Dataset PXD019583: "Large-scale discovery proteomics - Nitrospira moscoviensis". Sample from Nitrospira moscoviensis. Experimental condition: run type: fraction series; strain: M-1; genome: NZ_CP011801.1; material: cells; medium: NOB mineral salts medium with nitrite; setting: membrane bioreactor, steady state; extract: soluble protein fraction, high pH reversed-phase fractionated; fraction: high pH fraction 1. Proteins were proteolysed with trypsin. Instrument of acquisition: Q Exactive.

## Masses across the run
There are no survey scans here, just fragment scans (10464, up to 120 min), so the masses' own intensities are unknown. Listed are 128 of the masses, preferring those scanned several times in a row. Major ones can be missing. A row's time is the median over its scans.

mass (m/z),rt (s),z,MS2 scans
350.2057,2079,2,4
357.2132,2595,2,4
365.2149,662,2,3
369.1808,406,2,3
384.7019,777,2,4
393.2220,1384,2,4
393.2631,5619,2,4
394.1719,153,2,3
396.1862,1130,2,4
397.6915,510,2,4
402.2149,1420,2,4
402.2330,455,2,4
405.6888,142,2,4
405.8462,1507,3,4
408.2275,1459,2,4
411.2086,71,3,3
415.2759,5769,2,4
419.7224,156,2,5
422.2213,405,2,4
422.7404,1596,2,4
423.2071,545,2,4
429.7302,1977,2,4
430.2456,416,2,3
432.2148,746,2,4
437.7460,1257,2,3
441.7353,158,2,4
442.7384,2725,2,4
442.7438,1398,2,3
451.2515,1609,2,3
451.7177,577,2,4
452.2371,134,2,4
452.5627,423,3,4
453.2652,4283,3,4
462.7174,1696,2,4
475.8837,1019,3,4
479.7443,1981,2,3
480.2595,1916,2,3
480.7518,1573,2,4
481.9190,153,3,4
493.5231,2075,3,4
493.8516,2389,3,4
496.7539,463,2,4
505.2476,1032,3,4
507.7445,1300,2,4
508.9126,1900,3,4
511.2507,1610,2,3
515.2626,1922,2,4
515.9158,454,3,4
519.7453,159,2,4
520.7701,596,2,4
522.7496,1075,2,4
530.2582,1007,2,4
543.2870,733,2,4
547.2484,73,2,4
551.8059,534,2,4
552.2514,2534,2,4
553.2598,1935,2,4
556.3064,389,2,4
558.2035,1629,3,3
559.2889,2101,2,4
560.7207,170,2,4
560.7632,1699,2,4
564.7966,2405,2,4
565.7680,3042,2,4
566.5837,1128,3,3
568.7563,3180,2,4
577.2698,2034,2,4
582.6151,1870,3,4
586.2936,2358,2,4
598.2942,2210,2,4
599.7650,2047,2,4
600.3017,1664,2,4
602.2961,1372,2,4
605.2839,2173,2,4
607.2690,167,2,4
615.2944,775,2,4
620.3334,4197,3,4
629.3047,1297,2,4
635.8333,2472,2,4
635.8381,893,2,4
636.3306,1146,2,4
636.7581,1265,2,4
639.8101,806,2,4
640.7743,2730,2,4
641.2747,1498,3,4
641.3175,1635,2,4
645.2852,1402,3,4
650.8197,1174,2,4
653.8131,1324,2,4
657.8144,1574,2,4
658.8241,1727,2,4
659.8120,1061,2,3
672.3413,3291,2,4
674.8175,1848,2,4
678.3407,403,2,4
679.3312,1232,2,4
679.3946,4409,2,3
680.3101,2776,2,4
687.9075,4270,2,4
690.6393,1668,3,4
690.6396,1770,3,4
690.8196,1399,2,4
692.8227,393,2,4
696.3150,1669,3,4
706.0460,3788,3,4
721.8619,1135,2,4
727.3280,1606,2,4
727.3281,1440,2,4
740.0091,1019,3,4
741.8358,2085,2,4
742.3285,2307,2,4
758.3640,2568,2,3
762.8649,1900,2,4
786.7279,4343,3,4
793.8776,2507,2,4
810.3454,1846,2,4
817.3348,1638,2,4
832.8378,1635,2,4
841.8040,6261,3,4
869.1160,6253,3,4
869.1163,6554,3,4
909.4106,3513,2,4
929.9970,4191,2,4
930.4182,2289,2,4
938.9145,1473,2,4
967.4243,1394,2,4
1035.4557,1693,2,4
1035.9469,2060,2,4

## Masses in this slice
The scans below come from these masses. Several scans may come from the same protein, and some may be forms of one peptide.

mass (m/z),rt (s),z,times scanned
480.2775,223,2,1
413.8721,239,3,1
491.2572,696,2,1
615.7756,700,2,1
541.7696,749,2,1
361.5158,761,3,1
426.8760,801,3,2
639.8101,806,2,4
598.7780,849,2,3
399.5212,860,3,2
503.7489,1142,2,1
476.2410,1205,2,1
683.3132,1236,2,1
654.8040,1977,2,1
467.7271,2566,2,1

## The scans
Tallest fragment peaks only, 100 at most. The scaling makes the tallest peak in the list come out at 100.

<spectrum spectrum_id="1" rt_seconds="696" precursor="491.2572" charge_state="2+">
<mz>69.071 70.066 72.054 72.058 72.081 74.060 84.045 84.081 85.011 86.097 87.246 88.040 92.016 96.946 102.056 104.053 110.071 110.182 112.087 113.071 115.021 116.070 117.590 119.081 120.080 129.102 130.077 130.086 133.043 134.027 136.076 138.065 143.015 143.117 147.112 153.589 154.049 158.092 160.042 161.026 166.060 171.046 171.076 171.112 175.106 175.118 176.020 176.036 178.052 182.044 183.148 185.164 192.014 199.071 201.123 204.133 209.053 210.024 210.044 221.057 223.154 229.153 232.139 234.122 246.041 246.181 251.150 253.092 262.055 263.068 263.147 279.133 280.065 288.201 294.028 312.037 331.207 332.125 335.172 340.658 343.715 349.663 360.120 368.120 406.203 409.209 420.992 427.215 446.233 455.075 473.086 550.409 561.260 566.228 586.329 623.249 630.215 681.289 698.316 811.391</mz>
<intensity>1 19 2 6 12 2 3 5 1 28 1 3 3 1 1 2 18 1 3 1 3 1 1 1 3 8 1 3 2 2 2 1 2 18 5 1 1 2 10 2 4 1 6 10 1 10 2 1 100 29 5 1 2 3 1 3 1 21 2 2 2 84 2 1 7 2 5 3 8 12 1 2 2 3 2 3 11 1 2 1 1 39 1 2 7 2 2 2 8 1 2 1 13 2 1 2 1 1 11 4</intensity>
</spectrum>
Sequences that fit:
1) AVIHDDVGR (high, 99%)
Source protein: Putative quinol-cytochrome c reductase, iron sulfur subunit (NITMOv2_1279, A0A0K2GAT1)
Peak labels:
ion	m/z
y6++	349.663
L/I immonium	86.097
H immonium	110.071
a2	143.117
y5	561.260
V immonium	72.081
y3	331.207
y6	698.316
y1	175.118
b2	171.112
y4	446.233
y7++	406.203
D immonium	88.040
R-NH3 immonium	112.087
internal HDD	368.120
y1-NH3	158.092
y2	232.139
y6-NH3	681.289
y6-H2O++	340.658

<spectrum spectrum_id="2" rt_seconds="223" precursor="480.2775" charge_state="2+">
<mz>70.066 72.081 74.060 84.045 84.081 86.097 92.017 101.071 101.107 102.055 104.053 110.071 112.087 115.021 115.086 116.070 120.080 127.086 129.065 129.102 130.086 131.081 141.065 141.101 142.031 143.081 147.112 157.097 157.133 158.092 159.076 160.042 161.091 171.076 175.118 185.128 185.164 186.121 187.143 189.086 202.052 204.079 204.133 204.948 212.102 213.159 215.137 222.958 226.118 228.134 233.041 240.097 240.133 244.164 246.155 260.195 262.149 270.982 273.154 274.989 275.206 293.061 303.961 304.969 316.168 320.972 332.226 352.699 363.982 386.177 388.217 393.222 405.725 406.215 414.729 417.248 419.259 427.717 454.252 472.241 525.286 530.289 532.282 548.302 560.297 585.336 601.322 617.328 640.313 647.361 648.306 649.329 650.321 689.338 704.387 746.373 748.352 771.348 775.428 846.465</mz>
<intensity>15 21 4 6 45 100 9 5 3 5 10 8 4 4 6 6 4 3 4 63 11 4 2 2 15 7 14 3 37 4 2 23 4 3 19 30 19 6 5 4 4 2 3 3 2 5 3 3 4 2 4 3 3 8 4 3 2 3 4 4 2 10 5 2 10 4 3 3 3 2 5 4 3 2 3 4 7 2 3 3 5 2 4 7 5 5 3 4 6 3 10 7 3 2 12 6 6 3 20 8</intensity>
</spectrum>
Sequences that fit:
1) LAAGVESGKK (high, 99%)
Source protein: UvrABC system protein B (uvrB, A0A0K2GG86)
Peak labels:
ion	m/z
L/I immonium	86.097
y1-H2O	129.102
K-NH3 immonium	84.081
a2	157.133
b2	185.128
V immonium	72.081
y8	775.428
y1	147.112
y7	704.387
y1-NH3	130.086
y9	846.465
y5	548.302
y4	419.259
E-H2O immonium	84.045
E immonium	102.055
y8++	388.217
internal SGK	273.154
y3	332.226
K immonium	101.107
y7++	352.699
y9-H2O++	414.729
y5-H2O	530.289
internal AGV	228.134
y2	275.206

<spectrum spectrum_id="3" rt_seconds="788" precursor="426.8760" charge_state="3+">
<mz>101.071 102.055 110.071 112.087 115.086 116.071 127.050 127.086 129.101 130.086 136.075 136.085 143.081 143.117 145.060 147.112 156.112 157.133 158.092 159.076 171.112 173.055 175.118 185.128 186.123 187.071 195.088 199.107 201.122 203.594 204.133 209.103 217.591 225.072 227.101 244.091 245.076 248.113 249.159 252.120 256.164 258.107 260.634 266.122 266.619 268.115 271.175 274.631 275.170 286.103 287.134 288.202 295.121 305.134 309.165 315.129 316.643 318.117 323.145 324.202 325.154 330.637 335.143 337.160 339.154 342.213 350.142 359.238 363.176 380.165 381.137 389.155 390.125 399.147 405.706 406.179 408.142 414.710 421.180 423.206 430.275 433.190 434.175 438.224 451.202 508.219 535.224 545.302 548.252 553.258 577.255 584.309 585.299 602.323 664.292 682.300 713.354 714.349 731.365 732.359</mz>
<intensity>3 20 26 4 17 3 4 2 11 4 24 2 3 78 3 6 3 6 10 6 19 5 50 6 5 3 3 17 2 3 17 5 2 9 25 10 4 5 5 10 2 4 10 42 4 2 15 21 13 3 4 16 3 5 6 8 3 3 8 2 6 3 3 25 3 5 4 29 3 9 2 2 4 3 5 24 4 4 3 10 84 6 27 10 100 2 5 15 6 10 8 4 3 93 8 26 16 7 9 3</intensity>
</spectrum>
Sequences that fit:
1) AGHANPEGDAALR (high, 99%)
Source protein: Uncharacterized protein (NITMOv2_1178, A0A0K2G9S1)
Peak labels:
ion	m/z
b5	451.202
y6	602.323
y4	430.275
y1	175.118
b3	266.122
y3	359.238
b5-NH3	434.175
H immonium	110.071
b4	337.160
internal PE	227.101
b6++	274.631
E immonium	102.055
internal AA-CO	115.086
internal PE-CO	199.107
y7-H2O	713.354
y2	288.202
y2-NH3	271.175
y5	545.302
internal GDA	244.091
y1-NH3	158.092
a5	423.206
y7	731.365
internal GHAN	380.165
internal GDAA	315.129
internal HAN	323.145
b5-H2O	433.190
b6	548.252
internal EG-CO	159.076
internal AL-CO	157.133
a4	309.165
internal AL	185.128
b3-H2O	248.113
internal GD	173.055
y3-NH3	342.213
internal HA	209.103
y8-H2O++	405.706
internal DAA	258.107
R-NH3 immonium	112.087
y6-H2O	584.309
y8++	414.710
internal GD-CO	145.060
internal PEGD	399.147
y6-NH3	585.299
internal GH	195.088
b7++	339.154
internal AA	143.081
b7-NH3++	330.637
a2	101.071
internal EG	187.071
internal AAL	256.164
b5-NH3++	217.591

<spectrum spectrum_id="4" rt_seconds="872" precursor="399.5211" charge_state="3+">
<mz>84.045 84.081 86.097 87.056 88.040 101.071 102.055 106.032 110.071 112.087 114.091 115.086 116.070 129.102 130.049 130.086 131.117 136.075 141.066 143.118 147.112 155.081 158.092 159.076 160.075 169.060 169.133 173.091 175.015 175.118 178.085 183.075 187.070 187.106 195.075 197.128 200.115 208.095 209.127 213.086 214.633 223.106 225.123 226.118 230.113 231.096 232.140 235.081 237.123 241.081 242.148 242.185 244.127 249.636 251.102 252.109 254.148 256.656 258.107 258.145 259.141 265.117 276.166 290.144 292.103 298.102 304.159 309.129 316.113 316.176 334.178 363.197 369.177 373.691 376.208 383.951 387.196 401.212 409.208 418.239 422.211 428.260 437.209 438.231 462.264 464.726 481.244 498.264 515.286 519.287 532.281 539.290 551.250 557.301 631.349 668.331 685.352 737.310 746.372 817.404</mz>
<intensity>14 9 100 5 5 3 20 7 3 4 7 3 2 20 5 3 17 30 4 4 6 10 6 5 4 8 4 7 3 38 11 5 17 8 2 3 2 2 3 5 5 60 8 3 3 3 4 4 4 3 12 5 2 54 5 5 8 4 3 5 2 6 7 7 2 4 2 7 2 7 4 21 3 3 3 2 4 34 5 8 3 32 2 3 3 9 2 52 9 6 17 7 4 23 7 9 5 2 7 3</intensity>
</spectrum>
Sequences that fit:
1) SYEADVNKDR (high, 99%)
Source protein: Gamma-glutamyl phosphate reductase (proA, A0A0K2GAX5)
Peak labels:
ion	m/z
a2	223.106
y1	175.118
y3-NH3	401.212
Y immonium	136.075
E immonium	102.055
y4	532.281
E-H2O immonium	84.045
K-NH3 immonium	84.081
y8-H2O++	464.726
y3	418.239
y5	631.349
y2	290.144
y6	746.372
y5++	316.176
y1-NH3	158.092
y7++	409.208
N immonium	87.056
D immonium	88.040
b2	251.102
R-NH3 immonium	112.087
internal EAD-H2O	298.102
y7	817.404
y6++	373.691
internal EAD	316.113

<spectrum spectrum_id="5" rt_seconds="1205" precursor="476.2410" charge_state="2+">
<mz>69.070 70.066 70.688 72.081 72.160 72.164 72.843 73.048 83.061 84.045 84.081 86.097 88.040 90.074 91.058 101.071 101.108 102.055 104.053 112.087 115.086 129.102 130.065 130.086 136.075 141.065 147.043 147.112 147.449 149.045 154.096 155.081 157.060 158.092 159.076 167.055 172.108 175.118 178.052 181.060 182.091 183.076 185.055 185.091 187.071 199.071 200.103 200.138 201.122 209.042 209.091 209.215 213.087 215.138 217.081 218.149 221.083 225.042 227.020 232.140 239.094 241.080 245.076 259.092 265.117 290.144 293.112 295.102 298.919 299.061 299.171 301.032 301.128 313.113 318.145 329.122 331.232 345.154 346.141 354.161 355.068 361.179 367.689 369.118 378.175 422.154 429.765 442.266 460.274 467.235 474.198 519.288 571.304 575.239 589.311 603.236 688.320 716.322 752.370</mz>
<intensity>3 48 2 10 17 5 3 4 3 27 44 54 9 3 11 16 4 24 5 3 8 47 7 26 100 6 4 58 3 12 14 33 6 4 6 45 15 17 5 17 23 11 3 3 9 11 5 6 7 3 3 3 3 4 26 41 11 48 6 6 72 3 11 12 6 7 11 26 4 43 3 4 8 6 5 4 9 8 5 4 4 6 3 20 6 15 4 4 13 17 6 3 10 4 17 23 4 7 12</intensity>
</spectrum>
Sequences that fit:
1) QAYEEIAK (high, 99%)
Source protein: DUF1318 domain-containing protein (NITMOv2_1007, A0A0K2G9B1)
Peak labels:
ion	m/z
Y immonium	136.075
y1	147.112
L/I immonium	86.097
y1-H2O	129.102
K-NH3 immonium	84.081
y2	218.149
E-H2O immonium	84.045
y1-NH3	130.086
E immonium	102.055
b2-H2O	182.091
b5-H2O	603.236
y5	589.311
precursor-H2O++	467.235
a1	101.071
internal YEE	422.154
a2	172.108
y4	460.274
b2-NH3	183.076
y5-H2O	571.304
y3	331.232
b3-H2O	345.154
b6-H2O	716.322
y2-NH3	201.122
b4-H2O	474.198
y2-H2O	200.138
b3-NH3	346.141
b2	200.103
y4-H2O	442.266
K immonium	101.108
y6-H2O++	367.689

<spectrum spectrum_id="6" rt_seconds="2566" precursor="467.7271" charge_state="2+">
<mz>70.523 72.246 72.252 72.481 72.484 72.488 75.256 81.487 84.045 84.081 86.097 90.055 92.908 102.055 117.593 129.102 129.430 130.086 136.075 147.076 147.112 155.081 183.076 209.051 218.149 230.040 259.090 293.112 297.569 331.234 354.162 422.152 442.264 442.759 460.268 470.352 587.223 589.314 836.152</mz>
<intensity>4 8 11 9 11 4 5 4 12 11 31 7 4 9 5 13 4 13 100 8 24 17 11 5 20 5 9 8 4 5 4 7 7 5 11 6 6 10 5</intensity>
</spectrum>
Against scan 5, this peptide measures about 17.03 Da lighter. Recurring here: scan 5's y1, y2, y3, y4 and y5. Shifted by that mass: scan 5's b2 to 183.076.
Sequences that fit:
1) (pyro)-QAYEEIAK (high, 99%)
Source protein: DUF1318 domain-containing protein (NITMOv2_1007, A0A0K2G9B1)
Peak labels:
ion	m/z
Y immonium	136.075
L/I immonium	86.097
y1	147.112
y2	218.149
a2	155.081
y1-H2O	129.102
y1-NH3	130.086
a1	84.045
y4	460.268
b2	183.076
K-NH3 immonium	84.081
y5	589.314
E immonium	102.055
internal EE	259.090
internal YE	293.112
y4-H2O	442.264
internal YEE	422.152
y3	331.234

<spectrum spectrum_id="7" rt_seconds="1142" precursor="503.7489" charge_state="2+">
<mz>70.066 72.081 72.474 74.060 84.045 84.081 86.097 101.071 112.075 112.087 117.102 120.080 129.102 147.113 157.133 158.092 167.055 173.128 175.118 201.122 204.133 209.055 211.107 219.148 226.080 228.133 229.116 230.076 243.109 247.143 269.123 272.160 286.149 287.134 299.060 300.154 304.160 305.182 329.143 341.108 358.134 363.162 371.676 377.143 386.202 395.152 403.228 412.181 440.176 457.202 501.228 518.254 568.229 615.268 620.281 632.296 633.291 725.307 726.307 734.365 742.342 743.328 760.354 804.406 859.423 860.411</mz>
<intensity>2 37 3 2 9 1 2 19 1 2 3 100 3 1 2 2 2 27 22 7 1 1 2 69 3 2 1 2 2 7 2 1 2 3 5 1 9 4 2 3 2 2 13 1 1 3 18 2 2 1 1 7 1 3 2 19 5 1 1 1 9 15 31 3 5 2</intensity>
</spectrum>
Sequences that fit:
1) FVQNDVER (high, 99%)
Source protein: DUF4340 domain-containing protein (NITMOv2_1172, A0A0K2G9H5)
Peak labels:
ion	m/z
F immonium	120.080
a2	219.148
V immonium	72.081
y6	760.354
y1	175.118
Q immonium	101.071
y5	632.296
y3	403.228
y6-NH3	743.328
y6-H2O++	371.676
y6-H2O	742.342
E-H2O immonium	84.045
y2	304.160
b2	247.143
y4	518.254
y7	859.423
y5-NH3	615.268
y2-NH3	287.134
internal VQ	228.133
R-NH3 immonium	112.087
y1-NH3	158.092
internal ND	230.076
y2-H2O	286.149
internal QN	243.109
internal NDV	329.143
internal QND	358.134
internal VE-H2O	211.107
y4-NH3	501.228
y3-NH3	386.202
internal VE	229.116
internal VQND	457.202
Probable co-eluting peptide: TVAIDAETGK [z=2] - y1 147.113, b2 201.122, y2 204.133, b3 272.160, y3 305.182, y6 620.281, y8 804.406

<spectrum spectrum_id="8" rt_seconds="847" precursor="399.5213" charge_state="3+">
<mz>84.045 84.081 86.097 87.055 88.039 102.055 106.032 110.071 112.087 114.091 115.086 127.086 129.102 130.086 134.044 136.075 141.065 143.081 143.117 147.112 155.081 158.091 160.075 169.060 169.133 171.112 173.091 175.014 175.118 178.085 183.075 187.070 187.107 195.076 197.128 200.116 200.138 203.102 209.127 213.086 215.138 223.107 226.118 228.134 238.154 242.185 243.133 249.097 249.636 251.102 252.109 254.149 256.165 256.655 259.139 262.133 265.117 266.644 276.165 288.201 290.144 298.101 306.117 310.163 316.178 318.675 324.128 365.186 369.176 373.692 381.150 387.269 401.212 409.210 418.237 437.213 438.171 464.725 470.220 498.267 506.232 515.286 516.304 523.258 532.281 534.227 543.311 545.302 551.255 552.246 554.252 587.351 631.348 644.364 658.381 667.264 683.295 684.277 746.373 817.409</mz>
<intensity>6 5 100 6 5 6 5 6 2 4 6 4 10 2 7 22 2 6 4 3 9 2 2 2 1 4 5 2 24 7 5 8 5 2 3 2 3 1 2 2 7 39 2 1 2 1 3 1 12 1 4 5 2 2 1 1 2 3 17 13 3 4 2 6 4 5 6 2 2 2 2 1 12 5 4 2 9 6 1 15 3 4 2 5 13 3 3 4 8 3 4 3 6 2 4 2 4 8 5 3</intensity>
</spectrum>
The same precursor as scan 4 and at about the same time. The peaks in common include that scan's y3, y4, y5, y5++, y6, y6++, y7 and y7++.
Sequences that fit:
1) SYEADVNKDR (high, 99%)
Source protein: Gamma-glutamyl phosphate reductase (proA, A0A0K2GAX5)
Peak labels:
ion	m/z
a2	223.107
y1	175.118
Y immonium	136.075
y4	532.281
y3-NH3	401.212
E-H2O immonium	84.045
E immonium	102.055
y8-H2O++	464.725
N immonium	87.055
y5	631.348
D immonium	88.039
K-NH3 immonium	84.081
y6	746.373
y7++	409.210
y5++	316.178
y3	418.237
y2	290.144
y7	817.409
y4++	266.644
y1-NH3	158.091
y6++	373.692
R-NH3 immonium	112.087
b2	251.102

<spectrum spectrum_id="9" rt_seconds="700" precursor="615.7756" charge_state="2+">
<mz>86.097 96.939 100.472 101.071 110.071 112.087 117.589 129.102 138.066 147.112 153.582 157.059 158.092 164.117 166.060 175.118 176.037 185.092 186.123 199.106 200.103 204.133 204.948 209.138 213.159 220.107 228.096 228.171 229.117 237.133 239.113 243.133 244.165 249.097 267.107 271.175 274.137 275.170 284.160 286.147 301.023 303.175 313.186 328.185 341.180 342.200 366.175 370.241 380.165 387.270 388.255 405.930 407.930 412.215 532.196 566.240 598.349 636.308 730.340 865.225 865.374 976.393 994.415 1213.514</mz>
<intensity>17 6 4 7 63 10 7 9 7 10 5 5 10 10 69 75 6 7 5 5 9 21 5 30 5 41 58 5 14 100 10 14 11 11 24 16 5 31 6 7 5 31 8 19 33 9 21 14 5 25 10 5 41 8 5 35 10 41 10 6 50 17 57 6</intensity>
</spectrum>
Sequences that fit:
1) VHEGGDGFEQR (high, 99%)
Source protein: Uncharacterized protein (NITMOv2_4145, A0A0K2GIT5)
Peak labels:
ion	m/z
b2	237.133
y1	175.118
H immonium	110.071
y9	994.415
y8	865.374
y5	636.308
y10++	566.240
y2	303.175
a2	209.138
internal HE	267.107
b3	366.175
internal HE-H2O	249.097
R-NH3 immonium	112.087
y1-NH3	158.092
internal HE-CO	239.113
Q immonium	101.071
y2-NH3	286.147

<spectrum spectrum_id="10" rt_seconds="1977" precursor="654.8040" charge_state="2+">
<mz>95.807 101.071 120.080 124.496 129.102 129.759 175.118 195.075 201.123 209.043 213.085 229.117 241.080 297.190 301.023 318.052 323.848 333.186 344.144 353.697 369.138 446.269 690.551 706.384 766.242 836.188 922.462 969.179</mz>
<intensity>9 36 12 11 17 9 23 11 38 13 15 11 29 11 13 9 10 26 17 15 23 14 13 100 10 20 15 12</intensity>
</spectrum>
Sequences that fit:
1) EEQTDPYLSAR (fairly high, 95%)
Source protein: Lon protease (lon, A0A0K2GCP9)
Peak labels:
ion	m/z
y6	706.384
internal LS	201.123
Q immonium	101.071
b2-H2O	241.080
y3	333.186
y1	175.118
b3-H2O	369.138
internal DP	213.085
y6++	353.697
y8	922.462
y4	446.269

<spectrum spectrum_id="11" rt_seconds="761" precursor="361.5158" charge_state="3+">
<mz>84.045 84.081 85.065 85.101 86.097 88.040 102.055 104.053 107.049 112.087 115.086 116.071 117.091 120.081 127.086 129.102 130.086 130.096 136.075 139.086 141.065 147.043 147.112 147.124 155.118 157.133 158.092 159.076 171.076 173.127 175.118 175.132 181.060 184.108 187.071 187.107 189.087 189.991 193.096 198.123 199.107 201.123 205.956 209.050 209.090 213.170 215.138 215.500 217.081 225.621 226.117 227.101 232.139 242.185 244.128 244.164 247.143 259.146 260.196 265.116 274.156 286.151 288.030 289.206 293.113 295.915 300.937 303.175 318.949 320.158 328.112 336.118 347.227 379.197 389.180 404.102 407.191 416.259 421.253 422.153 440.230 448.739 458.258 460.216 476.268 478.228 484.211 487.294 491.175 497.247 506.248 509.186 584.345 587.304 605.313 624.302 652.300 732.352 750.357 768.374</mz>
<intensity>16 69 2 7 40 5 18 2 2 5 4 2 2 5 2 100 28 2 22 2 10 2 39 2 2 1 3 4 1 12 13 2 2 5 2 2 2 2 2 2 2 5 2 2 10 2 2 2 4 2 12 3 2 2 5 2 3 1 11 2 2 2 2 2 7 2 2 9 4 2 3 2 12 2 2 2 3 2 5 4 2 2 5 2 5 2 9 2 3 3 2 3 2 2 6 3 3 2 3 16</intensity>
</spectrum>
Sequences that fit:
1) ADKYEESLK (high, 99%)
Source protein: FlgO domain-containing protein (NITMOv2_1088, A0A0K2G9I6)
Peak labels:
ion	m/z
y1-H2O	129.102
K-NH3 immonium	84.081
L/I immonium	86.097
y1	147.112
y1-NH3	130.086
Y immonium	136.075
E immonium	102.055
y6	768.374
E-H2O immonium	84.045
y3	347.227
y2	260.196
y5	605.313
y4	476.268
D immonium	88.040
y4-H2O	458.258
a2	159.076
internal YEE	422.153
internal DKY	407.191
internal YEES	509.186
y6-H2O	750.357
y8-H2O++	497.247
y8++	506.248
y2-H2O	242.185
y7-NH3++	440.230
b2	187.071
b4-H2O	460.216
b4	478.228
y7++	448.739
y5-H2O	587.304

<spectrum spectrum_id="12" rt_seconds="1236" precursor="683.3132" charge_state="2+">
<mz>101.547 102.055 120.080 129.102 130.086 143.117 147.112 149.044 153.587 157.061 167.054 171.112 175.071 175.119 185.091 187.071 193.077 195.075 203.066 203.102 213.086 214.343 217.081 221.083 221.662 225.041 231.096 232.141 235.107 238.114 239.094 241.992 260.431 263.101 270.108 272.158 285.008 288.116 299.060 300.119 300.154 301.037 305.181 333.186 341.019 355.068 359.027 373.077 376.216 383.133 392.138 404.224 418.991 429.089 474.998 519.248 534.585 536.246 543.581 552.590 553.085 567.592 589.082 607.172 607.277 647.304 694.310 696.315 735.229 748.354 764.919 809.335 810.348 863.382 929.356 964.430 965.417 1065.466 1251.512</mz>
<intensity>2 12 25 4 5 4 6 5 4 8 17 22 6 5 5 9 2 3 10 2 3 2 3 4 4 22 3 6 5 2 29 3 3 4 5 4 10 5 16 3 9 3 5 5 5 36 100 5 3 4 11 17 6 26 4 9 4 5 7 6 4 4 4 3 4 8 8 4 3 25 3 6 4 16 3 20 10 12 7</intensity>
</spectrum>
Sequences that fit:
1) LGETTDTQDATGR picked at isotope +1 (fairly high, 90%)
Source protein: tRNA pseudouridine synthase B (truB, A0A0K2GIZ8)
Peak labels:
ion	m/z
y7	748.354
b2	171.112
y9	964.430
y4	404.224
y8	863.382
E immonium	102.055
y10	1065.466
y5	519.248
b3	300.154
y6	647.304
y2	232.141
y3	333.186
y1	175.119
internal GET-H2O	270.108
internal GET	288.116
a3	272.158
a2	143.117

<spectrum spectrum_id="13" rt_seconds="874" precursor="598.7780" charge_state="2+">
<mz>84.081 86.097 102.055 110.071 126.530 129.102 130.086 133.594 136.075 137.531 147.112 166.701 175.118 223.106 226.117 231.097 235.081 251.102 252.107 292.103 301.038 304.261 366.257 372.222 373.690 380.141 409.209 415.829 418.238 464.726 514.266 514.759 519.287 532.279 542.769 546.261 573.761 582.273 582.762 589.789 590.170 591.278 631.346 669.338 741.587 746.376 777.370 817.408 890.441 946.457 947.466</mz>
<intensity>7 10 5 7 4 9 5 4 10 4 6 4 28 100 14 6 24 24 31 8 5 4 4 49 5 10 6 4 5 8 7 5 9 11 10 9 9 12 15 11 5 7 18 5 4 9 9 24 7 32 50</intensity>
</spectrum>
The same neutral mass as scan 4, in a different charge state and at about the same time. Shared peaks include scan 4's y1, y3, y4, y5, y6, y6++, y7 and y7++.
Sequences that fit:
1) SYEADVNKDR (high, 99%)
Source protein: Gamma-glutamyl phosphate reductase (proA, A0A0K2GAX5)
Peak labels:
ion	m/z
a2	223.106
y8	946.457
y1	175.118
y7	817.408
b2	251.102
y5	631.346
y4	532.279
b3	380.141
Y immonium	136.075
y9-H2O++	546.261
y6	746.376
y8-H2O++	464.726
K-NH3 immonium	84.081
y4-H2O	514.266
y7++	409.209
E immonium	102.055
y3	418.238
y6++	373.690

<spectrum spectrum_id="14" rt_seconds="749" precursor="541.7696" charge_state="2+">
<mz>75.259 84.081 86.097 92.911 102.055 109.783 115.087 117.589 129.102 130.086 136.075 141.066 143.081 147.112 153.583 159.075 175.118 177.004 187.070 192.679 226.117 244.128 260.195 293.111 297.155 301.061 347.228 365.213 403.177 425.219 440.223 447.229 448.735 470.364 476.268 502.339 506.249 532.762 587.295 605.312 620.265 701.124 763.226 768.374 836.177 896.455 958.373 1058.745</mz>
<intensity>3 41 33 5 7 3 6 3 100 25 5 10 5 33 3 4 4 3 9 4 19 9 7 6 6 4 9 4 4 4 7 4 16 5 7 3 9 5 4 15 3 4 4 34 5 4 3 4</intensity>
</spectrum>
The same neutral mass as scan 11, in a different charge state and at about the same time. Shared peaks include that scan's y1, y2, y3, y4, y5, y6, y7++ and y8++.
Sequences that fit:
1) ADKYEESLK (high, 99%)
Source protein: FlgO domain-containing protein (NITMOv2_1088, A0A0K2G9I6)
Peak labels:
ion	m/z
y1-H2O	129.102
K-NH3 immonium	84.081
y6	768.374
L/I immonium	86.097
y1	147.112
y1-NH3	130.086
y7++	448.735
y5	605.312
b2	187.070
y8++	506.249
internal DK	244.128
y3	347.228
E immonium	102.055
y7-NH3++	440.223
y4	476.268
y2	260.195
internal YE	293.111
b3-H2O	297.155
Y immonium	136.075
precursor-H2O++	532.762
a2	159.075
y5-H2O	587.295
y7	896.455

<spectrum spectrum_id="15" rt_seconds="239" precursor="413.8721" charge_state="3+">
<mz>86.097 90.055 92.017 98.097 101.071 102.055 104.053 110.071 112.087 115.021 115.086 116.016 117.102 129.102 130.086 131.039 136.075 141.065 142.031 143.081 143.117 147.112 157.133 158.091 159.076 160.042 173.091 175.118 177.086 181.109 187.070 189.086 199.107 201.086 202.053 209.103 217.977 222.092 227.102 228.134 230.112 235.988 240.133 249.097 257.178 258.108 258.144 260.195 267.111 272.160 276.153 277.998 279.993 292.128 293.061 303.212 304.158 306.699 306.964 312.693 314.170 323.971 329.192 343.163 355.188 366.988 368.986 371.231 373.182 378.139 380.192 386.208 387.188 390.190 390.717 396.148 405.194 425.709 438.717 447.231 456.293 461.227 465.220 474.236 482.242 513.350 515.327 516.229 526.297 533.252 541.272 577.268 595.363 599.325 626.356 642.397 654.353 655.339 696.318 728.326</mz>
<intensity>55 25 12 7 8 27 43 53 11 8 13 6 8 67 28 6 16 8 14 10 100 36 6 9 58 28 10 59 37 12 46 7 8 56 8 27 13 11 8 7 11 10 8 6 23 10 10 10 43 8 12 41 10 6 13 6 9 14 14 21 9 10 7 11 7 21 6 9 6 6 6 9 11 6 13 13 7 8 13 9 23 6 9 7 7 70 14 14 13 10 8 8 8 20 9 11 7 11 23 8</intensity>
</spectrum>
Sequences that fit:
1) HAAGQKGEAAAASA (fairly high, 90%)
Source protein: Uncharacterized protein (NITMOv2_1178, A0A0K2G9S1)
Peak labels:
ion	m/z
y2-H2O	159.076
H immonium	110.071
y2	177.086
b2	209.103
E immonium	102.055
y1	90.055
a2	181.109
y3-H2O	230.112
b5	465.220
b9++	425.709
Q immonium	101.071
y6	461.227
b8++	390.190

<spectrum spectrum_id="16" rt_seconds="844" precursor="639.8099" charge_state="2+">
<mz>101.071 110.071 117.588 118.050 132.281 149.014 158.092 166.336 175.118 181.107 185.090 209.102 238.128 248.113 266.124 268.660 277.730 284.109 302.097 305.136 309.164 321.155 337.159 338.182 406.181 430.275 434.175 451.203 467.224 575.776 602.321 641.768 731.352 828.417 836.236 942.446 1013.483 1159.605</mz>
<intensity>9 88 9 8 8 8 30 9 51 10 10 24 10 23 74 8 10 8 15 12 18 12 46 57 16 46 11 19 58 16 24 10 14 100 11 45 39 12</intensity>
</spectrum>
Same neutral mass as scan 3, at another charge. Shared peaks include scan 3's b3, b4, b5, y1, y4 and y6.
Sequences that fit:
1) AGHANPEGDAALR (high, 99%)
Source protein: Uncharacterized protein (NITMOv2_1178, A0A0K2G9S1)
Peak labels:
ion	m/z
y8	828.417
H immonium	110.071
b3	266.124
y1	175.118
b4	337.159
y4	430.275
y9	942.446
y10	1013.483
y1-NH3	158.092
y6	602.321
internal HA	209.102
b3-H2O	248.113
b5	451.203
a4	309.164
y11++	575.776
internal EGD	302.097
b5-NH3	434.175
internal HA-CO	181.107
a3	238.128
a2	101.071

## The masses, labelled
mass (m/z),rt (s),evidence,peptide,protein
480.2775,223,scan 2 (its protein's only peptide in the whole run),LAAGVESGKK,uvrB (rests on one peptide)
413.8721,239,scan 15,HAAGQKGEAAAASA,Uncharacterized protein (A0A0K2G9S1)
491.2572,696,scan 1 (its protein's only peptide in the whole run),AVIHDDVGR,"Putative quinol-cytochrome c reductase, iron sulfur subunit (A0A0K2GAT1) (rests on one peptide)"
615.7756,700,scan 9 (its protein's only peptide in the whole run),VHEGGDGFEQR,Uncharacterized protein (A0A0K2GIT5) (rests on one peptide)
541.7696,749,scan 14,ADKYEESLK,FlgO domain-containing protein (A0A0K2G9I6)
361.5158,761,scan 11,ADKYEESLK,FlgO domain-containing protein (A0A0K2G9I6)
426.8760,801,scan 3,AGHANPEGDAALR,Uncharacterized protein (A0A0K2G9S1)
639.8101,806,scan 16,AGHANPEGDAALR,Uncharacterized protein (A0A0K2G9S1)
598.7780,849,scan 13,SYEADVNKDR,proA
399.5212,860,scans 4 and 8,SYEADVNKDR,proA
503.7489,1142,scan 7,FVQNDVER,DUF4340 domain-containing protein (A0A0K2G9H5)
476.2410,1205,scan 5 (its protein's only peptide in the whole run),QAYEEIAK,DUF1318 domain-containing protein (A0A0K2G9B1) (rests on one peptide)
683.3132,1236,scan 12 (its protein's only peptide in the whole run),LGETTDTQDATGR picked at isotope +1,truB (rests on one peptide)
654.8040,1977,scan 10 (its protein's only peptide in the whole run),EEQTDPYLSAR,lon (rests on one peptide)
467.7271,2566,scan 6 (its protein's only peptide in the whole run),(pyro)-QAYEEIAK,DUF1318 domain-containing protein (A0A0K2G9B1) (rests on one peptide)

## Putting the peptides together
- Scans 3, 15 and 16: 2 peptides of Uncharacterized protein (NITMOv2_1178, A0A0K2G9S1). These scans cover residues 22-34 and 56-69 of its 69 residues.